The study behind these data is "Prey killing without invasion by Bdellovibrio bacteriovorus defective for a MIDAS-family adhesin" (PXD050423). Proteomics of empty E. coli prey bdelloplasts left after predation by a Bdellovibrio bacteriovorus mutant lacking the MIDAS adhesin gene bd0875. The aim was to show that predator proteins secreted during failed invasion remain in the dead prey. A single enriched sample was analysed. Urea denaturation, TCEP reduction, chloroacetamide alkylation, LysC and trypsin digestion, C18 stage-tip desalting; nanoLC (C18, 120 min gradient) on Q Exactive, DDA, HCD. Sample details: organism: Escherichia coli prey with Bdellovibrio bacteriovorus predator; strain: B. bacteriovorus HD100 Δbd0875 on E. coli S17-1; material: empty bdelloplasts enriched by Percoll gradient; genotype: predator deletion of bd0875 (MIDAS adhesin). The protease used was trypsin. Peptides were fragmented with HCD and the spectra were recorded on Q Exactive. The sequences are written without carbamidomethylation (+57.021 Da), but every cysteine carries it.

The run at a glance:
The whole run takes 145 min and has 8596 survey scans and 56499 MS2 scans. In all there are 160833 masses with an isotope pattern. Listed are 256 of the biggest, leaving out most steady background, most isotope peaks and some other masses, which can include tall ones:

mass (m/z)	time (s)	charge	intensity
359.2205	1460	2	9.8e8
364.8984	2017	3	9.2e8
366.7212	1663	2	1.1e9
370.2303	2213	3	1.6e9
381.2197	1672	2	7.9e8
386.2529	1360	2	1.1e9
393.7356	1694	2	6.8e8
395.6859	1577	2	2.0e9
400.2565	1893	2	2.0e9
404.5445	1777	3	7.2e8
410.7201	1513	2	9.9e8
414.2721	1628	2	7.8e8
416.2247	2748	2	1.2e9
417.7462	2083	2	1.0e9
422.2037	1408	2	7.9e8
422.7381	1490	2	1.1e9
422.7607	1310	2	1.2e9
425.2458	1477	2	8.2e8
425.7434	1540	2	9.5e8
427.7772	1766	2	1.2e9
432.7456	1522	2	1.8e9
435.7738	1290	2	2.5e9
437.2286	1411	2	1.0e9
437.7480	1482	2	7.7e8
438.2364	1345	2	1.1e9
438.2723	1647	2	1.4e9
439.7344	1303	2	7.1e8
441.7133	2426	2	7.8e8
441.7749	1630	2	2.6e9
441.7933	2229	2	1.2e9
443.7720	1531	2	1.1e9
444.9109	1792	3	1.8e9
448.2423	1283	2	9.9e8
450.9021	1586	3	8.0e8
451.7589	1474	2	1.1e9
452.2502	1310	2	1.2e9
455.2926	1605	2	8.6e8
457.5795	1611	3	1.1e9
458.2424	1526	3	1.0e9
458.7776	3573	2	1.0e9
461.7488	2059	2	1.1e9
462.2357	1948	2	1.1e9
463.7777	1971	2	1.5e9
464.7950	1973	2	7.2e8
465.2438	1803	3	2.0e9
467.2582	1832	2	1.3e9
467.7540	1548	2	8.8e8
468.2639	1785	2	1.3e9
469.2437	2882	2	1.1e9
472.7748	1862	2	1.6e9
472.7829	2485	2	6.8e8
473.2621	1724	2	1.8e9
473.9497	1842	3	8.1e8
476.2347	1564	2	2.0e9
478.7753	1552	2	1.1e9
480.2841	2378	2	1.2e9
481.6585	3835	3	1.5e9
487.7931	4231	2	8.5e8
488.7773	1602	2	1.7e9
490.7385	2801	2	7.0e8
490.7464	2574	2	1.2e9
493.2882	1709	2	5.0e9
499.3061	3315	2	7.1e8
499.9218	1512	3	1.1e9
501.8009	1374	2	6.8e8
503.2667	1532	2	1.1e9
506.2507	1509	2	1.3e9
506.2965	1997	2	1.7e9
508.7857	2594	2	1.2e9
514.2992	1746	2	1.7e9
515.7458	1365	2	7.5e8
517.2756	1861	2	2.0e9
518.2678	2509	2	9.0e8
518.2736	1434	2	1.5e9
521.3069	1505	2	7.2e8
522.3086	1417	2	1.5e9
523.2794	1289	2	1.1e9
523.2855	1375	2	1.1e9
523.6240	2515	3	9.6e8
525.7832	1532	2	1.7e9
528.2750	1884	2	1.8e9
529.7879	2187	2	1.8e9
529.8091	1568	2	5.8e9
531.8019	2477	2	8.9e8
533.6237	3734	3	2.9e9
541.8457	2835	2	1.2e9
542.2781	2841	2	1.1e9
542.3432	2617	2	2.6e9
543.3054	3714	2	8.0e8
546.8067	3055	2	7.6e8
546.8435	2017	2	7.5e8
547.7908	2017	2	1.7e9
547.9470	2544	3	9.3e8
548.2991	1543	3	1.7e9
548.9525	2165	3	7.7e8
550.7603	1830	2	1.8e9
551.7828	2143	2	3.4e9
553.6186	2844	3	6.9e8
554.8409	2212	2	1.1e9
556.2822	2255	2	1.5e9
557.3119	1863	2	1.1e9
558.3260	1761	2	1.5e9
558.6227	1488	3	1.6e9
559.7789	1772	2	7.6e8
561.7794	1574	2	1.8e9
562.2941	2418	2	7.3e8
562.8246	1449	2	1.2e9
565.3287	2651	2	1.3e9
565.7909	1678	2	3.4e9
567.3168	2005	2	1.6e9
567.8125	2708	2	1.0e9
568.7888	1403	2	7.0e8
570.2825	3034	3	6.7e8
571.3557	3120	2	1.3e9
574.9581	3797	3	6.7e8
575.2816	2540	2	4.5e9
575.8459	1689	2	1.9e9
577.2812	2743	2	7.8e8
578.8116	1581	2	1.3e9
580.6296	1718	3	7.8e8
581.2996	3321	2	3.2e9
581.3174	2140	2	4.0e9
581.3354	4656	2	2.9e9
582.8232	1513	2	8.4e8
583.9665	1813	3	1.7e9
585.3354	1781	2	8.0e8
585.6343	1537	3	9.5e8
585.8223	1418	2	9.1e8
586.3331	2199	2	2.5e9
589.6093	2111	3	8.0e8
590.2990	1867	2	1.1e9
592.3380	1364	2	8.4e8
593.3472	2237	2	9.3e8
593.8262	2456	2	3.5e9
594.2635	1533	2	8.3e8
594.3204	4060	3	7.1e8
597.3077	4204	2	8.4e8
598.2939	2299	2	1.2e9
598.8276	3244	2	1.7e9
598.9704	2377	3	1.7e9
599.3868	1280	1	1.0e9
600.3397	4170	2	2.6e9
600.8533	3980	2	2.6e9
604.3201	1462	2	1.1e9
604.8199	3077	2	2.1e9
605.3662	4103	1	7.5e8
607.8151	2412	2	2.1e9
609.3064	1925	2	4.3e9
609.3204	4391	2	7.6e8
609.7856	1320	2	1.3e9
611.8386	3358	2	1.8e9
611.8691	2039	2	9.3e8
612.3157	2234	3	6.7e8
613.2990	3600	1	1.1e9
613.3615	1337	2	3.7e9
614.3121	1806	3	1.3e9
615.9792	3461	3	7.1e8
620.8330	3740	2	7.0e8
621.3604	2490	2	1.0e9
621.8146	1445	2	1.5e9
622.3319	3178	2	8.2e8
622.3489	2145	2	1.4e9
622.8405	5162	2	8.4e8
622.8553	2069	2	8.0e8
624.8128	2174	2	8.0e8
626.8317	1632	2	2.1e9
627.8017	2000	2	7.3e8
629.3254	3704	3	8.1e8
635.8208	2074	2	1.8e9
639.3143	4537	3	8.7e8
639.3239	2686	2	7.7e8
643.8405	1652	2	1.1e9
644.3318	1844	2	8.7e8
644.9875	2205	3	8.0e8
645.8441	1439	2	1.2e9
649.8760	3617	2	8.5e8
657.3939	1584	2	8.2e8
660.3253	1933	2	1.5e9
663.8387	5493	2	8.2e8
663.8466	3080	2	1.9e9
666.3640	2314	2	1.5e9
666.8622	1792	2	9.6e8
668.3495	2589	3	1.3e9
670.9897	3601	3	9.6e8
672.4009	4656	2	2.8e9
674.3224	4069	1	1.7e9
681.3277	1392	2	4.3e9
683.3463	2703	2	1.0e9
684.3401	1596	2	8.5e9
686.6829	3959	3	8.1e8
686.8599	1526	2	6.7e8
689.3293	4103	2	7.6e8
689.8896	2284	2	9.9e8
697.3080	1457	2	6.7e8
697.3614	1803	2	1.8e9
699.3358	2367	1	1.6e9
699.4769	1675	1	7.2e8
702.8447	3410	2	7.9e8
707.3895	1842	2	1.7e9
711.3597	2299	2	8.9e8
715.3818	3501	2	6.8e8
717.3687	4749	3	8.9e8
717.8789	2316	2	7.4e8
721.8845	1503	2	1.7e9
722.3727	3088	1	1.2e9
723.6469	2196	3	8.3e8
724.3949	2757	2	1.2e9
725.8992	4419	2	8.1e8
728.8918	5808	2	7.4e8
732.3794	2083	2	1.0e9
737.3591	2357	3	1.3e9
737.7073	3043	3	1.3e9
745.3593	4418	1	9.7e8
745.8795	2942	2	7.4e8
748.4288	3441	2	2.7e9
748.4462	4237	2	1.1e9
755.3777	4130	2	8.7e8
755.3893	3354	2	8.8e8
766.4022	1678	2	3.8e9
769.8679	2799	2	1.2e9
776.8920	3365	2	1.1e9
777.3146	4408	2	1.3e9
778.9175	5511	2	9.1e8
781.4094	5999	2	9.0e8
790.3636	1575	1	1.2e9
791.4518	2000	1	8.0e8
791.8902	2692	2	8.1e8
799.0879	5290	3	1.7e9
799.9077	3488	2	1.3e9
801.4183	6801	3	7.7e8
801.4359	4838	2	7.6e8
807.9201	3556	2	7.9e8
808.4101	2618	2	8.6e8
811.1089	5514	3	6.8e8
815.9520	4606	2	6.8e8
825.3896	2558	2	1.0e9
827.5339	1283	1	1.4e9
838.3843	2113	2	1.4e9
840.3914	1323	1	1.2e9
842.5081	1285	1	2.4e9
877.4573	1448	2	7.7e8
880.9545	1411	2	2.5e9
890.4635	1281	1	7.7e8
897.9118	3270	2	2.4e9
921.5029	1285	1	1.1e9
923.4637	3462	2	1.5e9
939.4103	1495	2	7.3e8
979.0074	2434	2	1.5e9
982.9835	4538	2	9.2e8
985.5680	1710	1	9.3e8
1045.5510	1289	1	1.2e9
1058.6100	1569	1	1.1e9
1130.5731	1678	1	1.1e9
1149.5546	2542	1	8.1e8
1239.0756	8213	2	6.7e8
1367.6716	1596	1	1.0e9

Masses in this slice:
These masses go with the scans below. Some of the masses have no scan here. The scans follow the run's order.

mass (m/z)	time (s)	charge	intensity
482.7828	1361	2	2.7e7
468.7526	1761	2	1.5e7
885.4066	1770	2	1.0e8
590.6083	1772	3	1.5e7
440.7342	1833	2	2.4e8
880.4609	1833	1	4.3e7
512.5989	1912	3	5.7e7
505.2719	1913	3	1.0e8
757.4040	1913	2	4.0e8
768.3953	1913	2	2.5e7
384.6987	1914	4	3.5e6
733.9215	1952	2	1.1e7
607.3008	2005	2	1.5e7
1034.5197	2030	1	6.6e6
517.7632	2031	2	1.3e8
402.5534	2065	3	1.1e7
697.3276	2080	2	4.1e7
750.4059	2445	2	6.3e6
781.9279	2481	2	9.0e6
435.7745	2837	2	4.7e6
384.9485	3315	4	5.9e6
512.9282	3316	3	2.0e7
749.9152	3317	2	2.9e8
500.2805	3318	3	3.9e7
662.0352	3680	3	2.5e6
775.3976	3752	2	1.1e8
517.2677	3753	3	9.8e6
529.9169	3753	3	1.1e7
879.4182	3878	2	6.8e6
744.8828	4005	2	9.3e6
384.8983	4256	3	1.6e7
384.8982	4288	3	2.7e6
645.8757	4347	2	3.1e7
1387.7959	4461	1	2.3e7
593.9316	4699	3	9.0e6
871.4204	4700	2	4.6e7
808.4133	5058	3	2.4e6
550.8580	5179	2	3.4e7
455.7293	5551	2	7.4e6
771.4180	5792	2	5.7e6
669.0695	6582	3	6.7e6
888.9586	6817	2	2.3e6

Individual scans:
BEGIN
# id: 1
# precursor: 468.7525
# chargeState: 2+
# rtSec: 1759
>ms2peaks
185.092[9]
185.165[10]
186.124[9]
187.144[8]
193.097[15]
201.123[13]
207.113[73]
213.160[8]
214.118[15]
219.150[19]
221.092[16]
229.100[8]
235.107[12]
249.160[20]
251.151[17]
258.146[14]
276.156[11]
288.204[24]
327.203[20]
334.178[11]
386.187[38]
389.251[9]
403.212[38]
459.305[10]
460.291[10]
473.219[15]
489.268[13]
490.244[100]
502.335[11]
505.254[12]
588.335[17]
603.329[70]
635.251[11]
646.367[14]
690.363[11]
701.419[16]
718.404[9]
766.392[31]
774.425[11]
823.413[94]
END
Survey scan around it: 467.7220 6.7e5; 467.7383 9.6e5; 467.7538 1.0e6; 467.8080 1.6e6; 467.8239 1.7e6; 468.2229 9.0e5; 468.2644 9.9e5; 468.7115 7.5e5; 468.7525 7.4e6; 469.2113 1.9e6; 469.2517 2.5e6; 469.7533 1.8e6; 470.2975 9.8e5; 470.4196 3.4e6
Rank 1: LGYLSPMR (99%)
Marked peaks: 185.092 is int SP | 193.097 is int GY-CO | 201.123 is int LS | 221.092 is int GY | 229.100 is int PM | 334.178 is b3 | 386.187 is y3-NH3 | 403.212 is y3 | 473.219 is y4-NH3 | 490.244 is y4 | 603.329 is y5 | 766.392 is y6 | 823.413 is y7

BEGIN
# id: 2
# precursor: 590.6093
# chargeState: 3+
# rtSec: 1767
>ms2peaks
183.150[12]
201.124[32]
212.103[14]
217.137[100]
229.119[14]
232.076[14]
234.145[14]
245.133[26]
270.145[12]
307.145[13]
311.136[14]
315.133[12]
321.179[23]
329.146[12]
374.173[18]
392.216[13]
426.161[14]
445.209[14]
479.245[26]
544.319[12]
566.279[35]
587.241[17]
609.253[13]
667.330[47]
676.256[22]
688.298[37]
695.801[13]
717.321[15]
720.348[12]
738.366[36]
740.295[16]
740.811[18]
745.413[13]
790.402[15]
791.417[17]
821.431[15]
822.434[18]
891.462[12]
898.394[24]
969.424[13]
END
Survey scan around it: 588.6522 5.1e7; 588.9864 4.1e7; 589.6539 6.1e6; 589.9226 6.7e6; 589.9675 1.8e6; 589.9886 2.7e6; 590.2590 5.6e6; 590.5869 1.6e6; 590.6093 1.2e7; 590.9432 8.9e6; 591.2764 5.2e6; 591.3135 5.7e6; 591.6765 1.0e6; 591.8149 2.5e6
Rank 1: MLEAQDLACATSSASSK (99%)
Marked peaks: 201.124 is int DL-CO | 217.137 is a2 | 229.119 is int DL | 232.076 is int AC | 234.145 is y2 | 245.133 is b2 | 311.136 is int EAQ-H2O | 315.133 is int AQD | 321.179 is y3 | 329.146 is int EAQ | 374.173 is b3 | 392.216 is y4 | 445.209 is b4 | 479.245 is y5 | 566.279 is y6 | 667.330 is y7 | 688.298 is b6 | 720.348 is y8-H2O | 738.366 is y8 | 898.394 is y9 | 969.424 is y10

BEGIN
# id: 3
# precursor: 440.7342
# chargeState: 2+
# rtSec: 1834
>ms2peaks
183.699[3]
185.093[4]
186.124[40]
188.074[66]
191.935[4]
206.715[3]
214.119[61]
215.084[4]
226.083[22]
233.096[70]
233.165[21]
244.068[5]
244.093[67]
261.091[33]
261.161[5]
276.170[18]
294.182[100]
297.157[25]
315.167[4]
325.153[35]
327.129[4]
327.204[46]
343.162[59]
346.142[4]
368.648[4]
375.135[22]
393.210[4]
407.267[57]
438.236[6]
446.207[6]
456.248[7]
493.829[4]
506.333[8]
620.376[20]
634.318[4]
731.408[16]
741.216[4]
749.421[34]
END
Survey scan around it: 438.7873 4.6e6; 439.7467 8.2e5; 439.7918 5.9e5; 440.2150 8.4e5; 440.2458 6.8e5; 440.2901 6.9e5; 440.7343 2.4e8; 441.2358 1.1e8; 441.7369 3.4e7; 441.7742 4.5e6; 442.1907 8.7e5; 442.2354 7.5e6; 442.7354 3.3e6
Rank 1: MENVLFK (99%)
Marked peaks: 186.124 is int NV-CO | 214.119 is int NV | 226.083 is int EN-H2O | 233.096 is a2 | 233.165 is int LF-CO | 244.093 is int EN | 261.091 is b2 | 261.161 is int LF | 276.170 is y2-H2O | 294.182 is y2 | 325.153 is int ENV-H2O | 327.204 is int NVL | 343.162 is int ENV | 375.135 is b3 | 407.267 is y3 | 456.248 is int ENVL | 506.333 is y4 | 620.376 is y5 | 731.408 is y6-H2O | 749.421 is y6

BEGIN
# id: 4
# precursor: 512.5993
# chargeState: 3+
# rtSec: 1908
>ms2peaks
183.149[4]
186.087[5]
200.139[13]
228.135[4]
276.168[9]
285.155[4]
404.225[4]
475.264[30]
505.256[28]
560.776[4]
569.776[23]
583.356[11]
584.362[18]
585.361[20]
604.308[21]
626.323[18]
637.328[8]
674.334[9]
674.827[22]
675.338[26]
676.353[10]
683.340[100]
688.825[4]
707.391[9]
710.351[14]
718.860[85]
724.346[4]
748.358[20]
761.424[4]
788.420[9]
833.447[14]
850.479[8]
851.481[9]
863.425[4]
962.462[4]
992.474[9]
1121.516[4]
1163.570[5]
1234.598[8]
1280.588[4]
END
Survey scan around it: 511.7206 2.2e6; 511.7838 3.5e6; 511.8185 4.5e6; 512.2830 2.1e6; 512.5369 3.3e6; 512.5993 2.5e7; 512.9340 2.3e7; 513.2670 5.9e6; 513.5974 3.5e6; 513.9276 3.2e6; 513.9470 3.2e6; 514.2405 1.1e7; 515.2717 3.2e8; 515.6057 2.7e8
Rank 1: VANLEAQLAEAQTR with a sodium ion in place of a proton (+21.982 Da) (unlocalised) (90%)
Marked peaks: 186.087 is int AN | 200.139 is int NL-CO | 228.135 is int NL | 276.168 is y2 | 285.155 is b3 | 404.225 is y3 | 475.264 is y4 | 560.776 is y10-H2O 2+ | 569.776 is y10 2+ | 604.308 is y5 | 626.323 is y11 2+ | 674.334 is y12-H2O 2+ | 674.827 is y12-NH3 2+ | 675.338 is y6 | 683.340 is y12 2+ | 710.351 is y13-NH3 2+ | 718.860 is y13 2+ | 748.358 is b7 | 788.420 is y7 | 1121.516 is y10-NH3 | 1234.598 is y11-NH3

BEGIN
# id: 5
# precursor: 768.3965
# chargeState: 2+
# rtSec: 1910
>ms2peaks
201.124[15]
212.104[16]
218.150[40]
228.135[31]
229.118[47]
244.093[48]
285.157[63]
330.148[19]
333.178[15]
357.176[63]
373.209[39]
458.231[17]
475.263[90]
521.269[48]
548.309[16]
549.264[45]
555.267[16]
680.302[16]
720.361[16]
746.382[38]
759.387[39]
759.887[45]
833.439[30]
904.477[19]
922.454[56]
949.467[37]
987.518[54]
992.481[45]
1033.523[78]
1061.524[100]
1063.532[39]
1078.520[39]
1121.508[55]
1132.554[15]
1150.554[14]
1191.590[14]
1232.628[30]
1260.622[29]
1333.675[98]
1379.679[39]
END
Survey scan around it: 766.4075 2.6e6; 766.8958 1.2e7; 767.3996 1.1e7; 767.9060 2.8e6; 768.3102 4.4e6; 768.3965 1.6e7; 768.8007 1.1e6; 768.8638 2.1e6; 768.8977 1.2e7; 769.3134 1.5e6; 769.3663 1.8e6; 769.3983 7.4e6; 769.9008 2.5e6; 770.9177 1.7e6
Rank 1: no peptide assigned

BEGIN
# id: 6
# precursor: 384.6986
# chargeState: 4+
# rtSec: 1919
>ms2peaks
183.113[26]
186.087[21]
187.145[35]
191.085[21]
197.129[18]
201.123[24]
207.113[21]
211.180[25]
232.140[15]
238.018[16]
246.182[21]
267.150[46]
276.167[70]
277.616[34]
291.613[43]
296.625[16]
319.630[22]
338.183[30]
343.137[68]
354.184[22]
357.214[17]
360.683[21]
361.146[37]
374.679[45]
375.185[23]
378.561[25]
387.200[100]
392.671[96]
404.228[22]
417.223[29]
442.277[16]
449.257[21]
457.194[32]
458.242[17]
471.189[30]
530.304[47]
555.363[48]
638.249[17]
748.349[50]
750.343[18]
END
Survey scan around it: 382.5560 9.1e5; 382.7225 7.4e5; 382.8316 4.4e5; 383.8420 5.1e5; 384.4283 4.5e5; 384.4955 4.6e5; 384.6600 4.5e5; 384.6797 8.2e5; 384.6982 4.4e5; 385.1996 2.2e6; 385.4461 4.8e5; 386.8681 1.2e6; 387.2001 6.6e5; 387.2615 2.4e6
Rank 1: no confident match

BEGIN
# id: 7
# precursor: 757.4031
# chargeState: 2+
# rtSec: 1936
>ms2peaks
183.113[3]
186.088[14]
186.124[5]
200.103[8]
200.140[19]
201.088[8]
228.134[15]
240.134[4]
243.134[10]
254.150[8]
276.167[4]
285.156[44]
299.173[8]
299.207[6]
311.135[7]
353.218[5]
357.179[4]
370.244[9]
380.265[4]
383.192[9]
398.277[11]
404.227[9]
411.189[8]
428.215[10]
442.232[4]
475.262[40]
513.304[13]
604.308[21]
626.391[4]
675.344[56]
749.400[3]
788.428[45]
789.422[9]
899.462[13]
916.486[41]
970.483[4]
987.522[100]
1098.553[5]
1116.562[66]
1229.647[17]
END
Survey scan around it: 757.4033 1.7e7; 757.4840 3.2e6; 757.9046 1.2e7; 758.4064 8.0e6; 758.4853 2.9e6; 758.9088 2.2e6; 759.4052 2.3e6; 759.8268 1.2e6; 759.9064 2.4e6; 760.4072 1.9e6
Against scan 4, the neutral mass is about 21.98 Da lighter. Shared peaks include scan 4's b3, y2, y3, y4, y5, y6 and y7.
Rank 1: VANLEAQLAEAQTR (99%)
Marked peaks: 186.088 is int AN | 200.103 is int AQ | 200.140 is int NL-CO | 201.088 is int EA | 228.134 is int NL | 243.134 is int LE | 276.167 is y2 | 285.156 is b3 | 299.173 is int ANL | 357.179 is int NLE | 404.227 is y3 | 428.215 is int ANLE | 442.232 is int LEAQ | 475.262 is y4 | 604.308 is y5 | 675.344 is y6 | 788.428 is y7 | 899.462 is y8-NH3 | 916.486 is y8 | 987.522 is y9 | 1098.553 is y10-H2O | 1116.562 is y10 | 1229.647 is y11

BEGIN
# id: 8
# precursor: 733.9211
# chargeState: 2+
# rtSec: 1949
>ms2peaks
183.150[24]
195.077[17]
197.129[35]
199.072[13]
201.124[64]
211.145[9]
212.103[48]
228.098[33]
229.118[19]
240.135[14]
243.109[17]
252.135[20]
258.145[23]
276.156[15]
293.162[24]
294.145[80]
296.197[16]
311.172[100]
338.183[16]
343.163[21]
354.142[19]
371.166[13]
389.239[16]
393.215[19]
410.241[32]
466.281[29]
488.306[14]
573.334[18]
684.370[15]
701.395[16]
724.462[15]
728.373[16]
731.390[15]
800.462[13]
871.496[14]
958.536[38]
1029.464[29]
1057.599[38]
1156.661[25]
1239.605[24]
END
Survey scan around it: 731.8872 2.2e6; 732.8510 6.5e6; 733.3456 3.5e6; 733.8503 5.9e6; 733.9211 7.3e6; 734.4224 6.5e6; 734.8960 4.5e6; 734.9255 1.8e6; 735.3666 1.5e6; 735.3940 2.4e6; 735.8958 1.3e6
Rank 1: NPVVVSAVQNQLAK (99%)
Marked peaks: 195.077 is b2-NH3 | 197.129 is int PV | 201.124 is y2-NH3 | 212.103 is b2 | 240.135 is int VSA-H2O | 243.109 is int QN | 258.145 is int VSA | 293.162 is b3-H2O | 294.145 is b3-NH3 | 296.197 is int PVV | 311.172 is b3 | 371.166 is int QNQ | 393.215 is b4-NH3 | 410.241 is b4 | 573.334 is y5 | 684.370 is y6-NH3 | 701.395 is y6 | 800.462 is y7 | 871.496 is y8 | 958.536 is y9 | 1057.599 is y10 | 1156.661 is y11

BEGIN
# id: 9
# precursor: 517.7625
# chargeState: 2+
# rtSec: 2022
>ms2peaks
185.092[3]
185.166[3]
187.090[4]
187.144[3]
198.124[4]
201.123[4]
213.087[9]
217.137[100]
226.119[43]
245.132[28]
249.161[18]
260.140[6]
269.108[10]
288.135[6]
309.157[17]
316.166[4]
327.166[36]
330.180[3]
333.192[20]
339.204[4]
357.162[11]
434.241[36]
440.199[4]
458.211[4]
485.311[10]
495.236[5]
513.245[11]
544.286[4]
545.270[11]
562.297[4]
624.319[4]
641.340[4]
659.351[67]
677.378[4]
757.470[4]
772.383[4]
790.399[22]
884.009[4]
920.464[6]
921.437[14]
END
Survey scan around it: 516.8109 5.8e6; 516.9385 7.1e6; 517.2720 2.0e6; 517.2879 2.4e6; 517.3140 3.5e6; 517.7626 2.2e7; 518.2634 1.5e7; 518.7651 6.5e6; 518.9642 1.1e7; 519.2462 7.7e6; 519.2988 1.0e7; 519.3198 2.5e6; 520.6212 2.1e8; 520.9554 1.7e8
Rank 1: IMMPQTWK (99%)
Marked peaks: 198.124 is int PQ-CO | 217.137 is a2 | 226.119 is int PQ | 245.132 is b2 | 260.140 is int TW-CO | 288.135 is int TW | 309.157 is int PQT-H2O | 316.166 is y2-NH3 | 327.166 is int PQT | 330.180 is y5 2+ | 333.192 is y2 | 357.162 is int MPQ | 434.241 is y3 | 458.211 is int MPQT | 513.245 is int PQTW | 544.286 is y4-H2O | 545.270 is y4-NH3 | 562.297 is y4 | 641.340 is y5-H2O | 659.351 is y5 | 772.383 is y6-H2O | 790.399 is y6 | 921.437 is y7

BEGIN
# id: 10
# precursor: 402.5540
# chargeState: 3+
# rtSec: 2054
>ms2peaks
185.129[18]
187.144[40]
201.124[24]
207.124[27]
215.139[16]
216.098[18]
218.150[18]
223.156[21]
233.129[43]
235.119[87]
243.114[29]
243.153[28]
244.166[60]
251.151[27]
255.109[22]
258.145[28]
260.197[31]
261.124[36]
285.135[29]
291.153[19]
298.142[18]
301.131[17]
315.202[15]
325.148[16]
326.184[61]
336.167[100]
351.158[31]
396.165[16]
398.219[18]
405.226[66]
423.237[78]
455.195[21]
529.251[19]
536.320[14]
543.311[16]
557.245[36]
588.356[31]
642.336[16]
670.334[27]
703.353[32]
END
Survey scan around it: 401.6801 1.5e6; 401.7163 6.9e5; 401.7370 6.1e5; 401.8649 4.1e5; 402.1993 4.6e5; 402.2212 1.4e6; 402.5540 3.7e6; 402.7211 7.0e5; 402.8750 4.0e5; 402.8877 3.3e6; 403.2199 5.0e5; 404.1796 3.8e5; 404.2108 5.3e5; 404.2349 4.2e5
Rank 1: LGSQFHIPHGL (70%)
Marked peaks: 258.145 is b3 | 326.184 is y3 | 405.226 is y4-H2O | 423.237 is y4 | 536.320 is y5 | 642.336 is a6 | 670.334 is b6

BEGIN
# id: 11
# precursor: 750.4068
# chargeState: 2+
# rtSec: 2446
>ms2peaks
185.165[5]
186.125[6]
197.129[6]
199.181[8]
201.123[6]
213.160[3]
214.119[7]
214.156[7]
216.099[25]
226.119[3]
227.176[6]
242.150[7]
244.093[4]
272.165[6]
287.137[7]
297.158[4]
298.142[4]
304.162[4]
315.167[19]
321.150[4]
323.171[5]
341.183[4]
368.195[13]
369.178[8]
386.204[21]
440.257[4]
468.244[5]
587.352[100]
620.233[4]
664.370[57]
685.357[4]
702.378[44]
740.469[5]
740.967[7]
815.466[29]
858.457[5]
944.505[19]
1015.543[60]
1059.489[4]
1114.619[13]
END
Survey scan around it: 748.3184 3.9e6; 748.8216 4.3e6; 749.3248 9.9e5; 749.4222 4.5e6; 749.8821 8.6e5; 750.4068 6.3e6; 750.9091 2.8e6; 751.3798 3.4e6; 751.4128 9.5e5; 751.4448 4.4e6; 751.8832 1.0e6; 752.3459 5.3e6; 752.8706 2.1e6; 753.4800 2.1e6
Rank 1: AVTNVAELN(+0.98)ALVER (99%)
Marked peaks: 185.165 is int LV-CO | 186.125 is int NV-CO | 201.123 is int VT | 213.160 is int LV | 214.119 is int NV | 216.099 is int TN | 272.165 is b3 | 287.137 is y2-NH3 | 297.158 is int VTN-H2O | 304.162 is y2 | 315.167 is int VTN | 368.195 is b4-H2O | 369.178 is b4-NH3 | 386.204 is b4 | 468.244 is b5-NH3 | 587.352 is y5 | 685.357 is b7 | 702.378 is y6 | 815.466 is y7 | 944.505 is y8 | 1015.543 is y9 | 1114.619 is y10

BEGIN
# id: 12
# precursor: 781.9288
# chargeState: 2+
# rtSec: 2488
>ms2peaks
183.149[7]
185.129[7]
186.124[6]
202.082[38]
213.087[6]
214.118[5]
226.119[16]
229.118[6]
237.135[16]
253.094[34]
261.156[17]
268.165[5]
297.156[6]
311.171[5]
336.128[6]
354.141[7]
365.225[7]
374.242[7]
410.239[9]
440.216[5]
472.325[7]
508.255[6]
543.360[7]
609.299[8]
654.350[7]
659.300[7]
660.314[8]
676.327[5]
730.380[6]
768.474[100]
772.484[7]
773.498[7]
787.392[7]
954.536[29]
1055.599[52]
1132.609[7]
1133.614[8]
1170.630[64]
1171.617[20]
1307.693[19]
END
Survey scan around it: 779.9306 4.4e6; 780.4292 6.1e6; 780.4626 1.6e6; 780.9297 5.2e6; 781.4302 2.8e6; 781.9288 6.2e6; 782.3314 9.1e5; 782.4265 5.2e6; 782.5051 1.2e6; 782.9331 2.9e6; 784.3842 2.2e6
Rank 1: GVVHDTWPQALIAR (99%)
Marked peaks: 185.129 is int AL | 226.119 is int PQ | 237.135 is int VH | 253.094 is int HD | 297.156 is int PQA | 336.128 is int HDT-H2O | 354.141 is int HDT | 410.239 is int PQAL | 472.325 is y4 | 508.255 is b5 | 543.360 is y5 | 609.299 is b6 | 654.350 is y11 2+ | 768.474 is y7 | 954.536 is y8 | 1055.599 is y9 | 1170.630 is y10 | 1307.693 is y11

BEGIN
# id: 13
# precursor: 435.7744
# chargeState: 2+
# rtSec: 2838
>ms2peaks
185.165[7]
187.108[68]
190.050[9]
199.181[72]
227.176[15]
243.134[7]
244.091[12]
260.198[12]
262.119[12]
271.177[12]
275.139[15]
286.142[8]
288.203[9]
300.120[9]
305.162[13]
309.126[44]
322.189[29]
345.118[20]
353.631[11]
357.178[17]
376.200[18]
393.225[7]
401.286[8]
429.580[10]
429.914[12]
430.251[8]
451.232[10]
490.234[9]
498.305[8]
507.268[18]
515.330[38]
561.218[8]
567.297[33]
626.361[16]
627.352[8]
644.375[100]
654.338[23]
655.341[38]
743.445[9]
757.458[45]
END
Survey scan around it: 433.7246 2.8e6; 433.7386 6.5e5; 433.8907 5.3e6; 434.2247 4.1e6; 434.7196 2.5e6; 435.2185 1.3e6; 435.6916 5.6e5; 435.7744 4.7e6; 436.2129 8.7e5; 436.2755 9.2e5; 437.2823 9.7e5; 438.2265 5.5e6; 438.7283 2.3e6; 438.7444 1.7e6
Rank 1: LLENLLR (98%)
Marked peaks: 199.181 is a2 | 227.176 is b2 | 271.177 is y2-NH3 | 288.203 is y2 | 357.178 is int LEN | 401.286 is y3 | 498.305 is y4-NH3 | 515.330 is y4 | 626.361 is y5-H2O | 627.352 is y5-NH3 | 644.375 is y5 | 757.458 is y6

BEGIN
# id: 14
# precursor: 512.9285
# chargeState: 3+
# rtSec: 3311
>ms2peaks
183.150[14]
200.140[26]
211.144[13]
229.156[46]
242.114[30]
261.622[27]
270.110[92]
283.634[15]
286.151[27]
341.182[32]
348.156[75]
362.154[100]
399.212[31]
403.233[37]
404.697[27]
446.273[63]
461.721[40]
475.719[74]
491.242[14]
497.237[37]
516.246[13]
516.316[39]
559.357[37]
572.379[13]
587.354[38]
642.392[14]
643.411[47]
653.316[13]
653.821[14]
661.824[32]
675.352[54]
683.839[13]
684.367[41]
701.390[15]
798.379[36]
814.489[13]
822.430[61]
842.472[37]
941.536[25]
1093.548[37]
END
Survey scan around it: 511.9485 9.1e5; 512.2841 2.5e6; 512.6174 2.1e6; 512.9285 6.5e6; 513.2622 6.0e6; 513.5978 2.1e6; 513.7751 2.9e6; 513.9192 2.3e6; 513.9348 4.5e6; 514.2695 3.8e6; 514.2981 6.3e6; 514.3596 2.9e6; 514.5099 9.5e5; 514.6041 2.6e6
Rank 1: AVTNVAELNALVER and a calcium ion in place of two protons (+37.947 Da), position not fixed by the fragments (90%)
Marked peaks: 286.151 is y2-H2O | 403.233 is y3 | 491.242 is y8 2+ | 516.316 is y4 | 587.354 is y5 | 683.839 is y12 2+ | 684.367 is y6-NH3 | 701.390 is y6 | 814.489 is y7

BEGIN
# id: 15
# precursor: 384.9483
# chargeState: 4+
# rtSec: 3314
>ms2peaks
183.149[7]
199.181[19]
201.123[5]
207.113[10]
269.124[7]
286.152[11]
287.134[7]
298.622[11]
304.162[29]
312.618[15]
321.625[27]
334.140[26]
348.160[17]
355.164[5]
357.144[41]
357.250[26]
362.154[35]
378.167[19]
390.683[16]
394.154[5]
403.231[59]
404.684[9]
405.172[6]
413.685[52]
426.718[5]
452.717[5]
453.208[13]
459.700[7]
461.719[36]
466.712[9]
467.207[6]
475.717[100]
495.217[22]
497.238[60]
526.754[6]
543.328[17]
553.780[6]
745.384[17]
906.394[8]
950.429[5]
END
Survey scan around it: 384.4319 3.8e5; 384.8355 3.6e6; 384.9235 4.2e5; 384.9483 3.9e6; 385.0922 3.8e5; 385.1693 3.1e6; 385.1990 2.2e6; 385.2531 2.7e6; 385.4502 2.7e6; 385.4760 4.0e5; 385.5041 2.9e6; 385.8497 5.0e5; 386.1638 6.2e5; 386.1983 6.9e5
Rank 1: AVTNVAELNALVER plus a calcium ion in place of two protons (+37.947 Da), site not determined (40%)
Marked peaks: 286.152 is y2-H2O | 287.134 is y2-NH3 | 304.162 is y2 | 403.231 is y3 | 526.754 is y9 2+ | 950.429 is b9

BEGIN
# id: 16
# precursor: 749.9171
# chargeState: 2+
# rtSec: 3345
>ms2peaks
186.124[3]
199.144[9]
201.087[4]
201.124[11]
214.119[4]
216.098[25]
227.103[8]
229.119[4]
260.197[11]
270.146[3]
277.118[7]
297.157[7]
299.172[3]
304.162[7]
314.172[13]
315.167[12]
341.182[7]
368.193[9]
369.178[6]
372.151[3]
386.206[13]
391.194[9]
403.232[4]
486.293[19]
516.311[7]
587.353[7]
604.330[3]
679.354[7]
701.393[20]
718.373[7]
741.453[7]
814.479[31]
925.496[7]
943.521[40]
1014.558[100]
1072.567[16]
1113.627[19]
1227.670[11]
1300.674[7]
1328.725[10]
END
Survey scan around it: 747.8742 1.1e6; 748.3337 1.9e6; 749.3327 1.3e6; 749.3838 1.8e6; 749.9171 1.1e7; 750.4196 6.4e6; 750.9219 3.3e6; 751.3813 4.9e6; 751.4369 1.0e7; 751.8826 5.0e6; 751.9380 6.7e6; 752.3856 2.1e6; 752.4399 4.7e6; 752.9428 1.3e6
Against scan 11, this peptide measures about 0.98 Da lighter. The peaks in common include that scan's b4, y2 and y5. Moved by the same mass: scan 11's y6 to 701.393, y7 to 814.479, y8 to 943.521, y9 to 1014.558, y10 to 1113.627.
Rank 1: AVTNVAELNALVER (99%)
Marked peaks: 186.124 is int NV-CO | 201.087 is int AE | 201.124 is int VT | 214.119 is int NV | 216.098 is int TN | 229.119 is int VE | 297.157 is int VTN-H2O | 299.172 is int LNA | 304.162 is y2 | 314.172 is int AEL | 315.167 is int VTN | 368.193 is b4-H2O | 369.178 is b4-NH3 | 386.206 is b4 | 403.232 is y3 | 516.311 is y4 | 587.353 is y5 | 701.393 is y6 | 814.479 is y7 | 943.521 is y8 | 1014.558 is y9 | 1113.627 is y10 | 1227.670 is y11 | 1328.725 is y12

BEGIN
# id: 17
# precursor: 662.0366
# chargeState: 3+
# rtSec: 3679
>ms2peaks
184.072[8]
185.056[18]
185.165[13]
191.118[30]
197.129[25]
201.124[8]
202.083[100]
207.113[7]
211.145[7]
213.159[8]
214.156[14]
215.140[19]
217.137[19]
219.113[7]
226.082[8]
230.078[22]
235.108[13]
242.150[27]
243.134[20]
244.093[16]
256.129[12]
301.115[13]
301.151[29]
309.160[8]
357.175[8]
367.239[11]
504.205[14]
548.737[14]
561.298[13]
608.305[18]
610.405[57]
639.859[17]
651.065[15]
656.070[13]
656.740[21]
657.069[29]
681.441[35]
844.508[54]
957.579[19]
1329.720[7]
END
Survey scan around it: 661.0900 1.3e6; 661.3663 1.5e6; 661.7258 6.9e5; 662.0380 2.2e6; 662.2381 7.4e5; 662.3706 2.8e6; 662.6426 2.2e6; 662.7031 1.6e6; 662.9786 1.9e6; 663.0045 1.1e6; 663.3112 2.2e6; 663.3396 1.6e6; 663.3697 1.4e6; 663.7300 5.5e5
Rank 1: SNVLQIENELYAPIRPK (90%)
Marked peaks: 184.072 is b2-H2O | 185.056 is b2-NH3 | 185.165 is int VL-CO | 202.083 is b2 | 207.113 is int YA-CO | 211.145 is int PI | 213.159 is int VL | 214.156 is int LQ-CO | 215.140 is int IE-CO | 226.082 is int EN-H2O | 235.108 is int YA | 242.150 is int LQ | 243.134 is int IE | 244.093 is int EN | 301.151 is b3 | 357.175 is int IEN | 610.405 is y5 | 681.441 is y6 | 844.508 is y7 | 1329.720 is y11

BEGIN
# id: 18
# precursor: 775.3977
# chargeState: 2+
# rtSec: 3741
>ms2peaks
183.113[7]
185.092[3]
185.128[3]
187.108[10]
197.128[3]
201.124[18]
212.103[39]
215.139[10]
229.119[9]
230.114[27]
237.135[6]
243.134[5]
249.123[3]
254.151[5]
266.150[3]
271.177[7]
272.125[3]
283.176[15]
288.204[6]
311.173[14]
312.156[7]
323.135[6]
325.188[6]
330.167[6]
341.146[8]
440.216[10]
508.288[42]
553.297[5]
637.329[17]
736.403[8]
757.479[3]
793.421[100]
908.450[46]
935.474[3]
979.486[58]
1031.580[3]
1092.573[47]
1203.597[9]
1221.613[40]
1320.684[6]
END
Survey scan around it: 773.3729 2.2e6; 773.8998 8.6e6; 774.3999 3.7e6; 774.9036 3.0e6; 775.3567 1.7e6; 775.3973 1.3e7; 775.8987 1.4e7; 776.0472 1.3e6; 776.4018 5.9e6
Rank 1: GATVELADGVEGYLR (99%)
Marked peaks: 183.113 is int TV-H2O | 185.128 is int LA | 201.124 is int TV | 212.103 is b3-H2O | 215.139 is int EL-CO | 229.119 is int VE | 230.114 is b3 | 243.134 is int EL | 271.177 is y2-NH3 | 272.125 is int DGV | 288.204 is y2 | 311.173 is b4-H2O | 312.156 is int TVE-H2O | 330.167 is int TVE | 440.216 is b5-H2O | 508.288 is y4 | 553.297 is b6-H2O | 637.329 is y5 | 736.403 is y6 | 793.421 is y7 | 908.450 is y8 | 979.486 is y9 | 1092.573 is y10 | 1203.597 is y11-H2O | 1221.613 is y11 | 1320.684 is y12

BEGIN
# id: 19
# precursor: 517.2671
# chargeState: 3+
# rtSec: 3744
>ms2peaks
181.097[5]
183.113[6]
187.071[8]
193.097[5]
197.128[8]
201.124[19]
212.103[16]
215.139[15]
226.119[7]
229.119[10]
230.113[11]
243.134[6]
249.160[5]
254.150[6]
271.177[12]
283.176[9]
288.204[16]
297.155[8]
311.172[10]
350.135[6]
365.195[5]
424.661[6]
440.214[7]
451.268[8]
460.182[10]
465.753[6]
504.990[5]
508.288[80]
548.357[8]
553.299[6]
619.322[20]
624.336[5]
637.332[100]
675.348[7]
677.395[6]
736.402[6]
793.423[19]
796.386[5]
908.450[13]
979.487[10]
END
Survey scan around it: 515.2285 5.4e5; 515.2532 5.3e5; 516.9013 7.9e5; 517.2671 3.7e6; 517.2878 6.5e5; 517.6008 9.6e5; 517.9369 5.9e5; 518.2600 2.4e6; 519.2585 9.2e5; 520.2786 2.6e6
Same neutral mass as scan 18, at another charge and at about the same time. Recurring here: scan 18's b3, y2, y4, y5, y6, y7, y8 and y9.
Rank 1: GATVELADGVEGYLR (99%)
Marked peaks: 183.113 is int TV-H2O | 187.071 is int AD | 201.124 is int TV | 212.103 is b3-H2O | 215.139 is int EL-CO | 229.119 is int VE | 230.113 is b3 | 243.134 is int EL | 271.177 is y2-NH3 | 288.204 is y2 | 311.172 is b4-H2O | 350.135 is int EGY | 440.214 is b5-H2O | 451.268 is y3 | 508.288 is y4 | 553.299 is b6-H2O | 619.322 is y5-H2O | 624.336 is b7-H2O | 637.332 is y5 | 736.402 is y6 | 793.423 is y7 | 796.386 is b9-H2O | 908.450 is y8 | 979.487 is y9

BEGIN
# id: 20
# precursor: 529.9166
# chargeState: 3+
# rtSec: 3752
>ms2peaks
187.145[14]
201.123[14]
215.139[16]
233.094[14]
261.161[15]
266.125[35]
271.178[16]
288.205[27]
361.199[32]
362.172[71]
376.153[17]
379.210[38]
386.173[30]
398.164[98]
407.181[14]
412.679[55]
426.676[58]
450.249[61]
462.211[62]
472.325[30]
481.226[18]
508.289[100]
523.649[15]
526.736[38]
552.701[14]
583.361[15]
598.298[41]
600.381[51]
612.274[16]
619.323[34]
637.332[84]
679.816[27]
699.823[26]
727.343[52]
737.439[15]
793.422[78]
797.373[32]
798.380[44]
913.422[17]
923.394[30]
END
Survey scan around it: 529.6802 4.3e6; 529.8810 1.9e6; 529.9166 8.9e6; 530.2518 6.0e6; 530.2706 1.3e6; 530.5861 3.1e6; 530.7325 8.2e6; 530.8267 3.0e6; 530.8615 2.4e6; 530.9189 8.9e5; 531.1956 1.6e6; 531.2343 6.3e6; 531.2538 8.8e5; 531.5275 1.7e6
Rank 1: GATVELADGVEGYLR with a calcium ion in place of two protons (+37.947 Da); the site is not settled (40%)
Marked peaks: 271.178 is y2-NH3 | 288.205 is y2 | 508.289 is y4 | 619.323 is y5-H2O | 637.332 is y5 | 679.816 is y12 2+ | 793.422 is y7

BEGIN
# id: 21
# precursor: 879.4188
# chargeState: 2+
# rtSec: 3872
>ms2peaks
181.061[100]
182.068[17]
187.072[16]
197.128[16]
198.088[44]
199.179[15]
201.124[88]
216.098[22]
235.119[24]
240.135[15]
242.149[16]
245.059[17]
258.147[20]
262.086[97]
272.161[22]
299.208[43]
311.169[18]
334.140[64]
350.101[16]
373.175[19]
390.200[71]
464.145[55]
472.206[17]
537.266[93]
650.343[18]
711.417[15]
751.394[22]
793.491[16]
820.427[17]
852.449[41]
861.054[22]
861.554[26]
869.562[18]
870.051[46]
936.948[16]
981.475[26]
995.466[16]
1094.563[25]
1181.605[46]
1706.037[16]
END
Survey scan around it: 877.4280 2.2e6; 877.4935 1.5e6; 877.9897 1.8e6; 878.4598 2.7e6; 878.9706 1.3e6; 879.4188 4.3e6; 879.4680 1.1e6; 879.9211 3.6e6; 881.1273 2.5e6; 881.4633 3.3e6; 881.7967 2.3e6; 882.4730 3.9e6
Rank 1: NM(+15.99)SDLSLETTLFNEK (99%)
Marked peaks: 198.088 is b2-CH4SO | 201.124 is int LS | 245.059 is b2-NH3 | 258.147 is y2-H2O | 262.086 is b2 | 350.101 is int M(+15.99)SD | 373.175 is y3-NH3 | 390.200 is y3 | 464.145 is b4 | 537.266 is y4 | 650.343 is y5 | 751.394 is y6 | 852.449 is y7 | 981.475 is y8 | 1094.563 is y9 | 1181.605 is y10

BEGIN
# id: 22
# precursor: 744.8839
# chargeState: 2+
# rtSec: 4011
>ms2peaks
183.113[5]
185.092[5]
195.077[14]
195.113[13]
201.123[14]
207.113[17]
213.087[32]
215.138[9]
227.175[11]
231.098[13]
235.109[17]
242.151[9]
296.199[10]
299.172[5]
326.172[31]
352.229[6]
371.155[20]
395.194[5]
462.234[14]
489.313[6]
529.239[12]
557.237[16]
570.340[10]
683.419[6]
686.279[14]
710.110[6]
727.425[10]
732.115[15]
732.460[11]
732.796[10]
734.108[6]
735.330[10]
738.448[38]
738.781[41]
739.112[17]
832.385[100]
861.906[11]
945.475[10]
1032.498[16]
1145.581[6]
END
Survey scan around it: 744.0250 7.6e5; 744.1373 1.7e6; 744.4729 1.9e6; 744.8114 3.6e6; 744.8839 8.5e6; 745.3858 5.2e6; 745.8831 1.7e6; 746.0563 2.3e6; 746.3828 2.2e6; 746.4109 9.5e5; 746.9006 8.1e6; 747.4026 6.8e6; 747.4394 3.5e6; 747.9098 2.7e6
Rank 1: ETILSLPGSEWEK (99%)
Marked peaks: 213.087 is b2-H2O | 231.098 is b2 | 326.172 is b3-H2O | 371.155 is int PGSE | 462.234 is y3 | 557.237 is int PGSEW | 686.279 is int PGSEWE | 735.330 is y6 | 832.385 is y7 | 945.475 is y8 | 1032.498 is y9 | 1145.581 is y10

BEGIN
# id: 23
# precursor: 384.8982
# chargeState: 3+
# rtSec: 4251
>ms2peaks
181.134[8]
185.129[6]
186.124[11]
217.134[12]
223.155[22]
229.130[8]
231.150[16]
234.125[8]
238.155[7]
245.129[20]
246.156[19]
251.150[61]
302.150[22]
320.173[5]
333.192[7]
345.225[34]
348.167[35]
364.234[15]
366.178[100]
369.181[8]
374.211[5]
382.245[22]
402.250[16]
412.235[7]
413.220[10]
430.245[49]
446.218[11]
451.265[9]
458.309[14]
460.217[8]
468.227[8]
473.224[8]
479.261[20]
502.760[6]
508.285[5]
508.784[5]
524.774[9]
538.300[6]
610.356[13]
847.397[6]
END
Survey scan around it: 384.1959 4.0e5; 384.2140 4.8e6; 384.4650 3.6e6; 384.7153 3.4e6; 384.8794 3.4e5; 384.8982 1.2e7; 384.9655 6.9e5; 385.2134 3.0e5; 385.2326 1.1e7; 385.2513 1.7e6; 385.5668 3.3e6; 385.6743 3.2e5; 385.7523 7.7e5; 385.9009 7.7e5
Rank 1: KGPFIDLHLL (80%)
Marked peaks: 186.124 is b2 | 364.234 is y3-H2O | 382.245 is y3 | 402.250 is a4 | 412.235 is b4-H2O | 413.220 is b4-NH3 | 430.245 is b4 | 610.356 is y5

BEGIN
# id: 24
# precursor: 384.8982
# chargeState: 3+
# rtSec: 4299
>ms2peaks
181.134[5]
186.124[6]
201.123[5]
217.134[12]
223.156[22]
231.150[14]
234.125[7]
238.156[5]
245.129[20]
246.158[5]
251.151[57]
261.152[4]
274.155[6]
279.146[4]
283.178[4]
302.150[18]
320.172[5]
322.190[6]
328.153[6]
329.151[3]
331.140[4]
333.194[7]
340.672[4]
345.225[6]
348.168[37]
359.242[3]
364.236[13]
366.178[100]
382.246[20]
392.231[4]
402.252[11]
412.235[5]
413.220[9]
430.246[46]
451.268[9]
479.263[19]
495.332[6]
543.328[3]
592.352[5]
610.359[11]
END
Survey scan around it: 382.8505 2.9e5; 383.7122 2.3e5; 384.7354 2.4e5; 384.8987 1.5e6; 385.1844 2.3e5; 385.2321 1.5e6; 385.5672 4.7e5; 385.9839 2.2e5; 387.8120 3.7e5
Rank 1: KGPFIDLHLL (99%)
Marked peaks: 186.124 is b2 | 283.178 is b3 | 302.150 is int GPF | 364.236 is y3-H2O | 366.178 is int DLH | 382.246 is y3 | 402.252 is a4 | 412.235 is b4-H2O | 413.220 is b4-NH3 | 430.246 is b4 | 479.263 is int IDLH | 495.332 is y4 | 543.328 is b5 | 592.352 is y5-H2O | 610.359 is y5

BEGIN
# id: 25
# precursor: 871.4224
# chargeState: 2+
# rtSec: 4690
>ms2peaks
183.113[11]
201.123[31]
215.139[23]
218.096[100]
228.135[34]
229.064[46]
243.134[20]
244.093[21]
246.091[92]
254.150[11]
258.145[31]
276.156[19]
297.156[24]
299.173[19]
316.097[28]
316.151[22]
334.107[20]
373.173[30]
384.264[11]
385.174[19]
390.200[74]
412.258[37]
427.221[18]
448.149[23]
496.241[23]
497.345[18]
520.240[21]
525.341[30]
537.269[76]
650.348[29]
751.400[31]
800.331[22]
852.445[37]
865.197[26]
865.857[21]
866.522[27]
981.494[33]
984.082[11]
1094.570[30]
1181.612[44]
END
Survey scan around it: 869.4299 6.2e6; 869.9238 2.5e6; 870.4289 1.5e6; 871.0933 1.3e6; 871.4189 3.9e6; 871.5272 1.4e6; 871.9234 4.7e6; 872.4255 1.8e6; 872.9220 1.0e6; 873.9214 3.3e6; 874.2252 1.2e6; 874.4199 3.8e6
Compared with scan 21, this peptide measures about 15.99 Da lighter. Recurring here: scan 21's y3, y4, y5, y6, y7, y8, y9 and y10. Moved by the same mass: that scan's b2 to 246.091, b4 to 448.149.
Rank 1: NMSDLSLETTLFNEK (99%)
Marked peaks: 183.113 is int LS-H2O | 201.123 is int LS | 215.139 is int TL | 218.096 is a2 | 229.064 is b2-NH3 | 243.134 is int LE | 244.093 is int NE | 246.091 is b2 | 258.145 is y2-H2O | 276.156 is y2 | 316.097 is b3-NH3 | 316.151 is int SDL | 334.107 is int MSD | 373.173 is y3-NH3 | 390.200 is y3 | 448.149 is b4 | 520.240 is y4-NH3 | 537.269 is y4 | 650.348 is y5 | 751.400 is y6 | 852.445 is y7 | 981.494 is y8 | 1094.570 is y9 | 1181.612 is y10

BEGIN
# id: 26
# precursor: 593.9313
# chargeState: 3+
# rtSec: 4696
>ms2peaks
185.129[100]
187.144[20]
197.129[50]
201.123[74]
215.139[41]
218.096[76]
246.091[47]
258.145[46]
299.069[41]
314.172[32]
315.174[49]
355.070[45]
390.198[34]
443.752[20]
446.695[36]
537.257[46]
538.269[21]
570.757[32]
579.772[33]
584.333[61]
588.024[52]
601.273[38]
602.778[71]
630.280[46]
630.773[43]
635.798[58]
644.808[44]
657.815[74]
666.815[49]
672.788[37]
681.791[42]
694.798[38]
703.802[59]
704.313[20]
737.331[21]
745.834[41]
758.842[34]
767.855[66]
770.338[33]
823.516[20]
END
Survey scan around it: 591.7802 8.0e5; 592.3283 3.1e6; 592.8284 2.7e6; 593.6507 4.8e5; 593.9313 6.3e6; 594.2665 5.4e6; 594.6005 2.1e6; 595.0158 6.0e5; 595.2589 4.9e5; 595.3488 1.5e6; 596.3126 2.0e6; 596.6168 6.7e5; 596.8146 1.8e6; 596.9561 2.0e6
Rank 1: NMSDLSLETTLFNEK, carrying a calcium ion in place of two protons (+37.947 Da) at an undetermined site (25%)
Marked peaks: 218.096 is a2 | 246.091 is b2 | 258.145 is y2-H2O | 390.198 is y3 | 537.257 is y4 | 601.273 is y10-H2O 2+ | 657.815 is y11-H2O 2+ | 666.815 is y11 2+ | 758.842 is y13-H2O 2+ | 767.855 is y13 2+

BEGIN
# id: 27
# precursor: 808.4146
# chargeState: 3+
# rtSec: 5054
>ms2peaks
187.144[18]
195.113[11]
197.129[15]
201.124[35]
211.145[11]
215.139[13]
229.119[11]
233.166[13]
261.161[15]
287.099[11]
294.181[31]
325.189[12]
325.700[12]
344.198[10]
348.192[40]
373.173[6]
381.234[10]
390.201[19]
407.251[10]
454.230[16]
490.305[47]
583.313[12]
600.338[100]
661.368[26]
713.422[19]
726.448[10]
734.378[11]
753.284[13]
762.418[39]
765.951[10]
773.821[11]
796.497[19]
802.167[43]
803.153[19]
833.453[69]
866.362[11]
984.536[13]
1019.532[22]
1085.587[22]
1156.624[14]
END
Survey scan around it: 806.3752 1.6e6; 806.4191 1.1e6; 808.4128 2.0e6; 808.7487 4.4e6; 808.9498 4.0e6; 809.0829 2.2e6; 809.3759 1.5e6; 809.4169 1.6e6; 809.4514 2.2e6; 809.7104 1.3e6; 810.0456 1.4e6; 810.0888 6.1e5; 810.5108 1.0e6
Rank 1: FKETDLVTIGNDAWATGNPVFK (90%)
Marked peaks: 197.129 is y3 2+ | 287.099 is int GND | 294.181 is y2 | 344.198 is int PVF | 490.305 is y4 | 661.368 is y6 | 734.378 is b6 | 762.418 is y7 | 833.453 is b7 | 1019.532 is y9
Looks chimeric with: SLFLATGDVLPLNEK, 2+, precursor 808.95. Ions: 201.124 is b2 | 348.192 is b3 | 390.201 is y3 | 600.338 is y5 | 713.422 is y6 | 984.536 is y9 | 1085.587 is y10 | 1156.624 is y11

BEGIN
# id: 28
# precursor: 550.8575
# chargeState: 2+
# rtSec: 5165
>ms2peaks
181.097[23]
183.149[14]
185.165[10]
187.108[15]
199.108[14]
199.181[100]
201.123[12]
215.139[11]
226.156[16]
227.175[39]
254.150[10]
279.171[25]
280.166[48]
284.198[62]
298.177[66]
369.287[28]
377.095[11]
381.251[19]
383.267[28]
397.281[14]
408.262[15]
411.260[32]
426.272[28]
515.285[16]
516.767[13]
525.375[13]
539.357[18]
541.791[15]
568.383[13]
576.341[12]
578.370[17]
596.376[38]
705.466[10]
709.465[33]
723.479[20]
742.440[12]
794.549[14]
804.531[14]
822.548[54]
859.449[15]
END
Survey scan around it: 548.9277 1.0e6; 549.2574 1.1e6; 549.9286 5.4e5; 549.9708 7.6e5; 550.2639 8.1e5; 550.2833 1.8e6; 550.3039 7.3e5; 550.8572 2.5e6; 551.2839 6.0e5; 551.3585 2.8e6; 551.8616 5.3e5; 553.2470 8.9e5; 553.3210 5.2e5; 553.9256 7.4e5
Rank 1: ILGLKPTVIF (99%)
Marked peaks: 199.181 is a2 | 227.175 is b2 | 279.171 is y2 | 280.166 is int PTV-H2O | 284.198 is b3 | 298.177 is int PTV | 369.287 is a4 | 397.281 is b4 | 411.260 is int PTVI | 426.272 is int KPTV | 525.375 is b5 | 576.341 is y5 | 705.466 is b7-H2O | 723.479 is b7 | 794.549 is a8 | 804.531 is b8-H2O | 822.548 is b8

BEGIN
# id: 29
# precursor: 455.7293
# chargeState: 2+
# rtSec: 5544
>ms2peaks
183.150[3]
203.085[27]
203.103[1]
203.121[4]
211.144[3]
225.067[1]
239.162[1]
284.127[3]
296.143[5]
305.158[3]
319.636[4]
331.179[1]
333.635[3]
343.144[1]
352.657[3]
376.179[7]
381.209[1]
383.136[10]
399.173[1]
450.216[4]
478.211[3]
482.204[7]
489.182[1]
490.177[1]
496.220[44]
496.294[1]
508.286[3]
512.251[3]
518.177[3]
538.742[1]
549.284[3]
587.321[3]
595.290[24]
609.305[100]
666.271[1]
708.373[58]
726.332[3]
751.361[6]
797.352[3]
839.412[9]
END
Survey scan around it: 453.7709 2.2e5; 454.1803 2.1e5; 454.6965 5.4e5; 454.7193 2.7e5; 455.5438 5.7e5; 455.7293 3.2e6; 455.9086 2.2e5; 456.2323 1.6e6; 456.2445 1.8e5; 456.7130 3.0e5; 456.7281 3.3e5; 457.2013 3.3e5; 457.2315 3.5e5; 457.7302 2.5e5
Rank 1: unidentified

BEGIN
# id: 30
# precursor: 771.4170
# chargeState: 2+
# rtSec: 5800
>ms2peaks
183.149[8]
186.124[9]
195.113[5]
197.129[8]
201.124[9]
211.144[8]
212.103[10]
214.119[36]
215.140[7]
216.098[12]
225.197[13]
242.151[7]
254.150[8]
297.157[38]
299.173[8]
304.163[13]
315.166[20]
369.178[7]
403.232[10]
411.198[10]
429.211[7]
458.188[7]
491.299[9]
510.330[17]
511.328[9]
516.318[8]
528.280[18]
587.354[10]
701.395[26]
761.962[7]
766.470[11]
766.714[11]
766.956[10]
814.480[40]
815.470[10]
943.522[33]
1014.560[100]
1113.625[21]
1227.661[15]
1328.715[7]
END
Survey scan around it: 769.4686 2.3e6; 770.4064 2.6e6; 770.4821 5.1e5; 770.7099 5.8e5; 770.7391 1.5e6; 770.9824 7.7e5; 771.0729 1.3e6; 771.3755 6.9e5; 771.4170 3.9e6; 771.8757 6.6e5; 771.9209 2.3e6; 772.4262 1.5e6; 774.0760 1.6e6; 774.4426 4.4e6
Relative to scan 16, this peptide measures about 43.00 Da heavier. The peaks in common include scan 16's y5, y6, y7, y8, y9, y10, y11 and y12. Moved by the same mass: that scan's b4 to 429.211.
Rank 1: (+43.01)-AVTNVAELNALVER (85%)
Marked peaks: 186.124 is a2 | 201.124 is int VT | 214.119 is b2 | 216.098 is int TN | 297.157 is b3-H2O | 299.173 is int LNA | 304.163 is y2 | 315.166 is b3 | 403.232 is y3 | 411.198 is b4-H2O | 429.211 is b4 | 516.318 is y4 | 528.280 is b5 | 587.354 is y5 | 701.395 is y6 | 814.480 is y7 | 943.522 is y8 | 1014.560 is y9 | 1113.625 is y10 | 1227.661 is y11 | 1328.715 is y12

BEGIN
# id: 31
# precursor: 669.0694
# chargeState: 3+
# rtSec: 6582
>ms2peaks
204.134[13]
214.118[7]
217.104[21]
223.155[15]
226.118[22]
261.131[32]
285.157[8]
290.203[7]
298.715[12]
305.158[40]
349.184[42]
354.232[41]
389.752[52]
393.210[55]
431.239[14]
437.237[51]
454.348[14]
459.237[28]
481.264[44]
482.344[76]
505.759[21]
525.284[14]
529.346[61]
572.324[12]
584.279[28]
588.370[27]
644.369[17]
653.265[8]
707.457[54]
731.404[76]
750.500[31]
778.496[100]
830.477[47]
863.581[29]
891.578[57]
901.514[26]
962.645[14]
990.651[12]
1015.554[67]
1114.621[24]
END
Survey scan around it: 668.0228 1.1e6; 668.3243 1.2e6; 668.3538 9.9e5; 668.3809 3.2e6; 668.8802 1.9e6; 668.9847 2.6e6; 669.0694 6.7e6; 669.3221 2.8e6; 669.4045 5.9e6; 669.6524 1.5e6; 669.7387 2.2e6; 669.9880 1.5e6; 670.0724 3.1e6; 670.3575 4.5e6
Rank 1: RIIVPQALVNAVSDALVAR (99%)
Marked peaks: 214.118 is int VN | 226.118 is int PQ | 285.157 is int VNA | 290.203 is b5 2+ | 354.232 is b6 2+ | 389.752 is b7 2+ | 454.348 is a4 | 482.344 is b4 | 529.346 is y5 | 588.370 is b11 2+ | 644.369 is y6 | 707.457 is b6 | 731.404 is y7 | 750.500 is a7 | 778.496 is b7 | 830.477 is y8 | 863.581 is a8 | 891.578 is b8 | 901.514 is y9 | 990.651 is b9 | 1015.554 is y10 | 1114.621 is y11

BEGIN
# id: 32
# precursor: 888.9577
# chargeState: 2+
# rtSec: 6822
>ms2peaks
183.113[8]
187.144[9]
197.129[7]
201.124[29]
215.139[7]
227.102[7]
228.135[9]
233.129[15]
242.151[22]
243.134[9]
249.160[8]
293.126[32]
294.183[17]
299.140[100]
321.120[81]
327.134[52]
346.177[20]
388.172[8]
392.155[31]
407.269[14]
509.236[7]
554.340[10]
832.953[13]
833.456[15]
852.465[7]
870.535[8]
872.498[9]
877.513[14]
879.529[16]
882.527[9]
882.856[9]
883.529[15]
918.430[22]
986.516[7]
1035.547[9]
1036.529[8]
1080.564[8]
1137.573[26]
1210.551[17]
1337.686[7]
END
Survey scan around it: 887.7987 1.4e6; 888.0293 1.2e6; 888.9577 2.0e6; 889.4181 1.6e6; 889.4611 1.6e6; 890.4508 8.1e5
Rank 1: YYLSLGDLDSATALFK (90%)
Marked peaks: 294.183 is y2 | 299.140 is a2 | 327.134 is b2 | 407.269 is y3 | 509.236 is b4-H2O | 1080.564 is y10 | 1137.573 is y11 | 1337.686 is y13

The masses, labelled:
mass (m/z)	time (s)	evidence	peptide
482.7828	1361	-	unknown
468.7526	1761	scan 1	LGYLSPMR
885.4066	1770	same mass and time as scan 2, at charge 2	MLEAQDLACATSSASSK
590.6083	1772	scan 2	MLEAQDLACATSSASSK
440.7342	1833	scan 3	MENVLFK
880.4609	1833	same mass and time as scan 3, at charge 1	MENVLFK
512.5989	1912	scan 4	VANLEAQLAEAQTR, carrying a sodium ion in place of a proton (+21.982 Da) at an undetermined site
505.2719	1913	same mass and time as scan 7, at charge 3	VANLEAQLAEAQTR
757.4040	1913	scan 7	VANLEAQLAEAQTR
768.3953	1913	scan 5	unknown
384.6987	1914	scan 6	unknown
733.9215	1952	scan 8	NPVVVSAVQNQLAK
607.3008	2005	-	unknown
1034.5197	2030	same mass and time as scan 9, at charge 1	IMMPQTWK
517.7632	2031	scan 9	IMMPQTWK
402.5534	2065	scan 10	LGSQFHIPHGL (uncertain)
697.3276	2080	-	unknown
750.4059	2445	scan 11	AVTNVAELN(+0.98)ALVER
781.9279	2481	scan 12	GVVHDTWPQALIAR
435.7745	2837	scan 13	LLENLLR
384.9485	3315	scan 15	AVTNVAELNALVER + a calcium ion in place of two protons (+37.947 Da) (site open) (only a guess)
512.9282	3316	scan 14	AVTNVAELNALVER + a calcium ion in place of two protons (+37.947 Da) (site open)
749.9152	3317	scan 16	AVTNVAELNALVER
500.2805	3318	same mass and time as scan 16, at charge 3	AVTNVAELNALVER
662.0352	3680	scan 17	SNVLQIENELYAPIRPK
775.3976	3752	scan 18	GATVELADGVEGYLR
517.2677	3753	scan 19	GATVELADGVEGYLR
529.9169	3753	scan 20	GATVELADGVEGYLR, carrying a calcium ion in place of two protons (+37.947 Da) at an undetermined site (only a guess)
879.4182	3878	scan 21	NM(+15.99)SDLSLETTLFNEK
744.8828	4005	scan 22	ETILSLPGSEWEK
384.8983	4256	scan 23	KGPFIDLHLL (uncertain)
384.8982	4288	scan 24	KGPFIDLHLL
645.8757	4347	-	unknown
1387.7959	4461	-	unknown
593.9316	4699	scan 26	NMSDLSLETTLFNEK plus a calcium ion in place of two protons (+37.947 Da), site not determined (only a guess)
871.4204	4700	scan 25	NMSDLSLETTLFNEK
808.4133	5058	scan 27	FKETDLVTIGNDAWATGNPVFK
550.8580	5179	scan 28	ILGLKPTVIF
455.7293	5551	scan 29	unknown
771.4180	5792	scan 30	(+43.01)-AVTNVAELNALVER
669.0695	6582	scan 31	RIIVPQALVNAVSDALVAR
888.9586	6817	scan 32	YYLSLGDLDSATALFK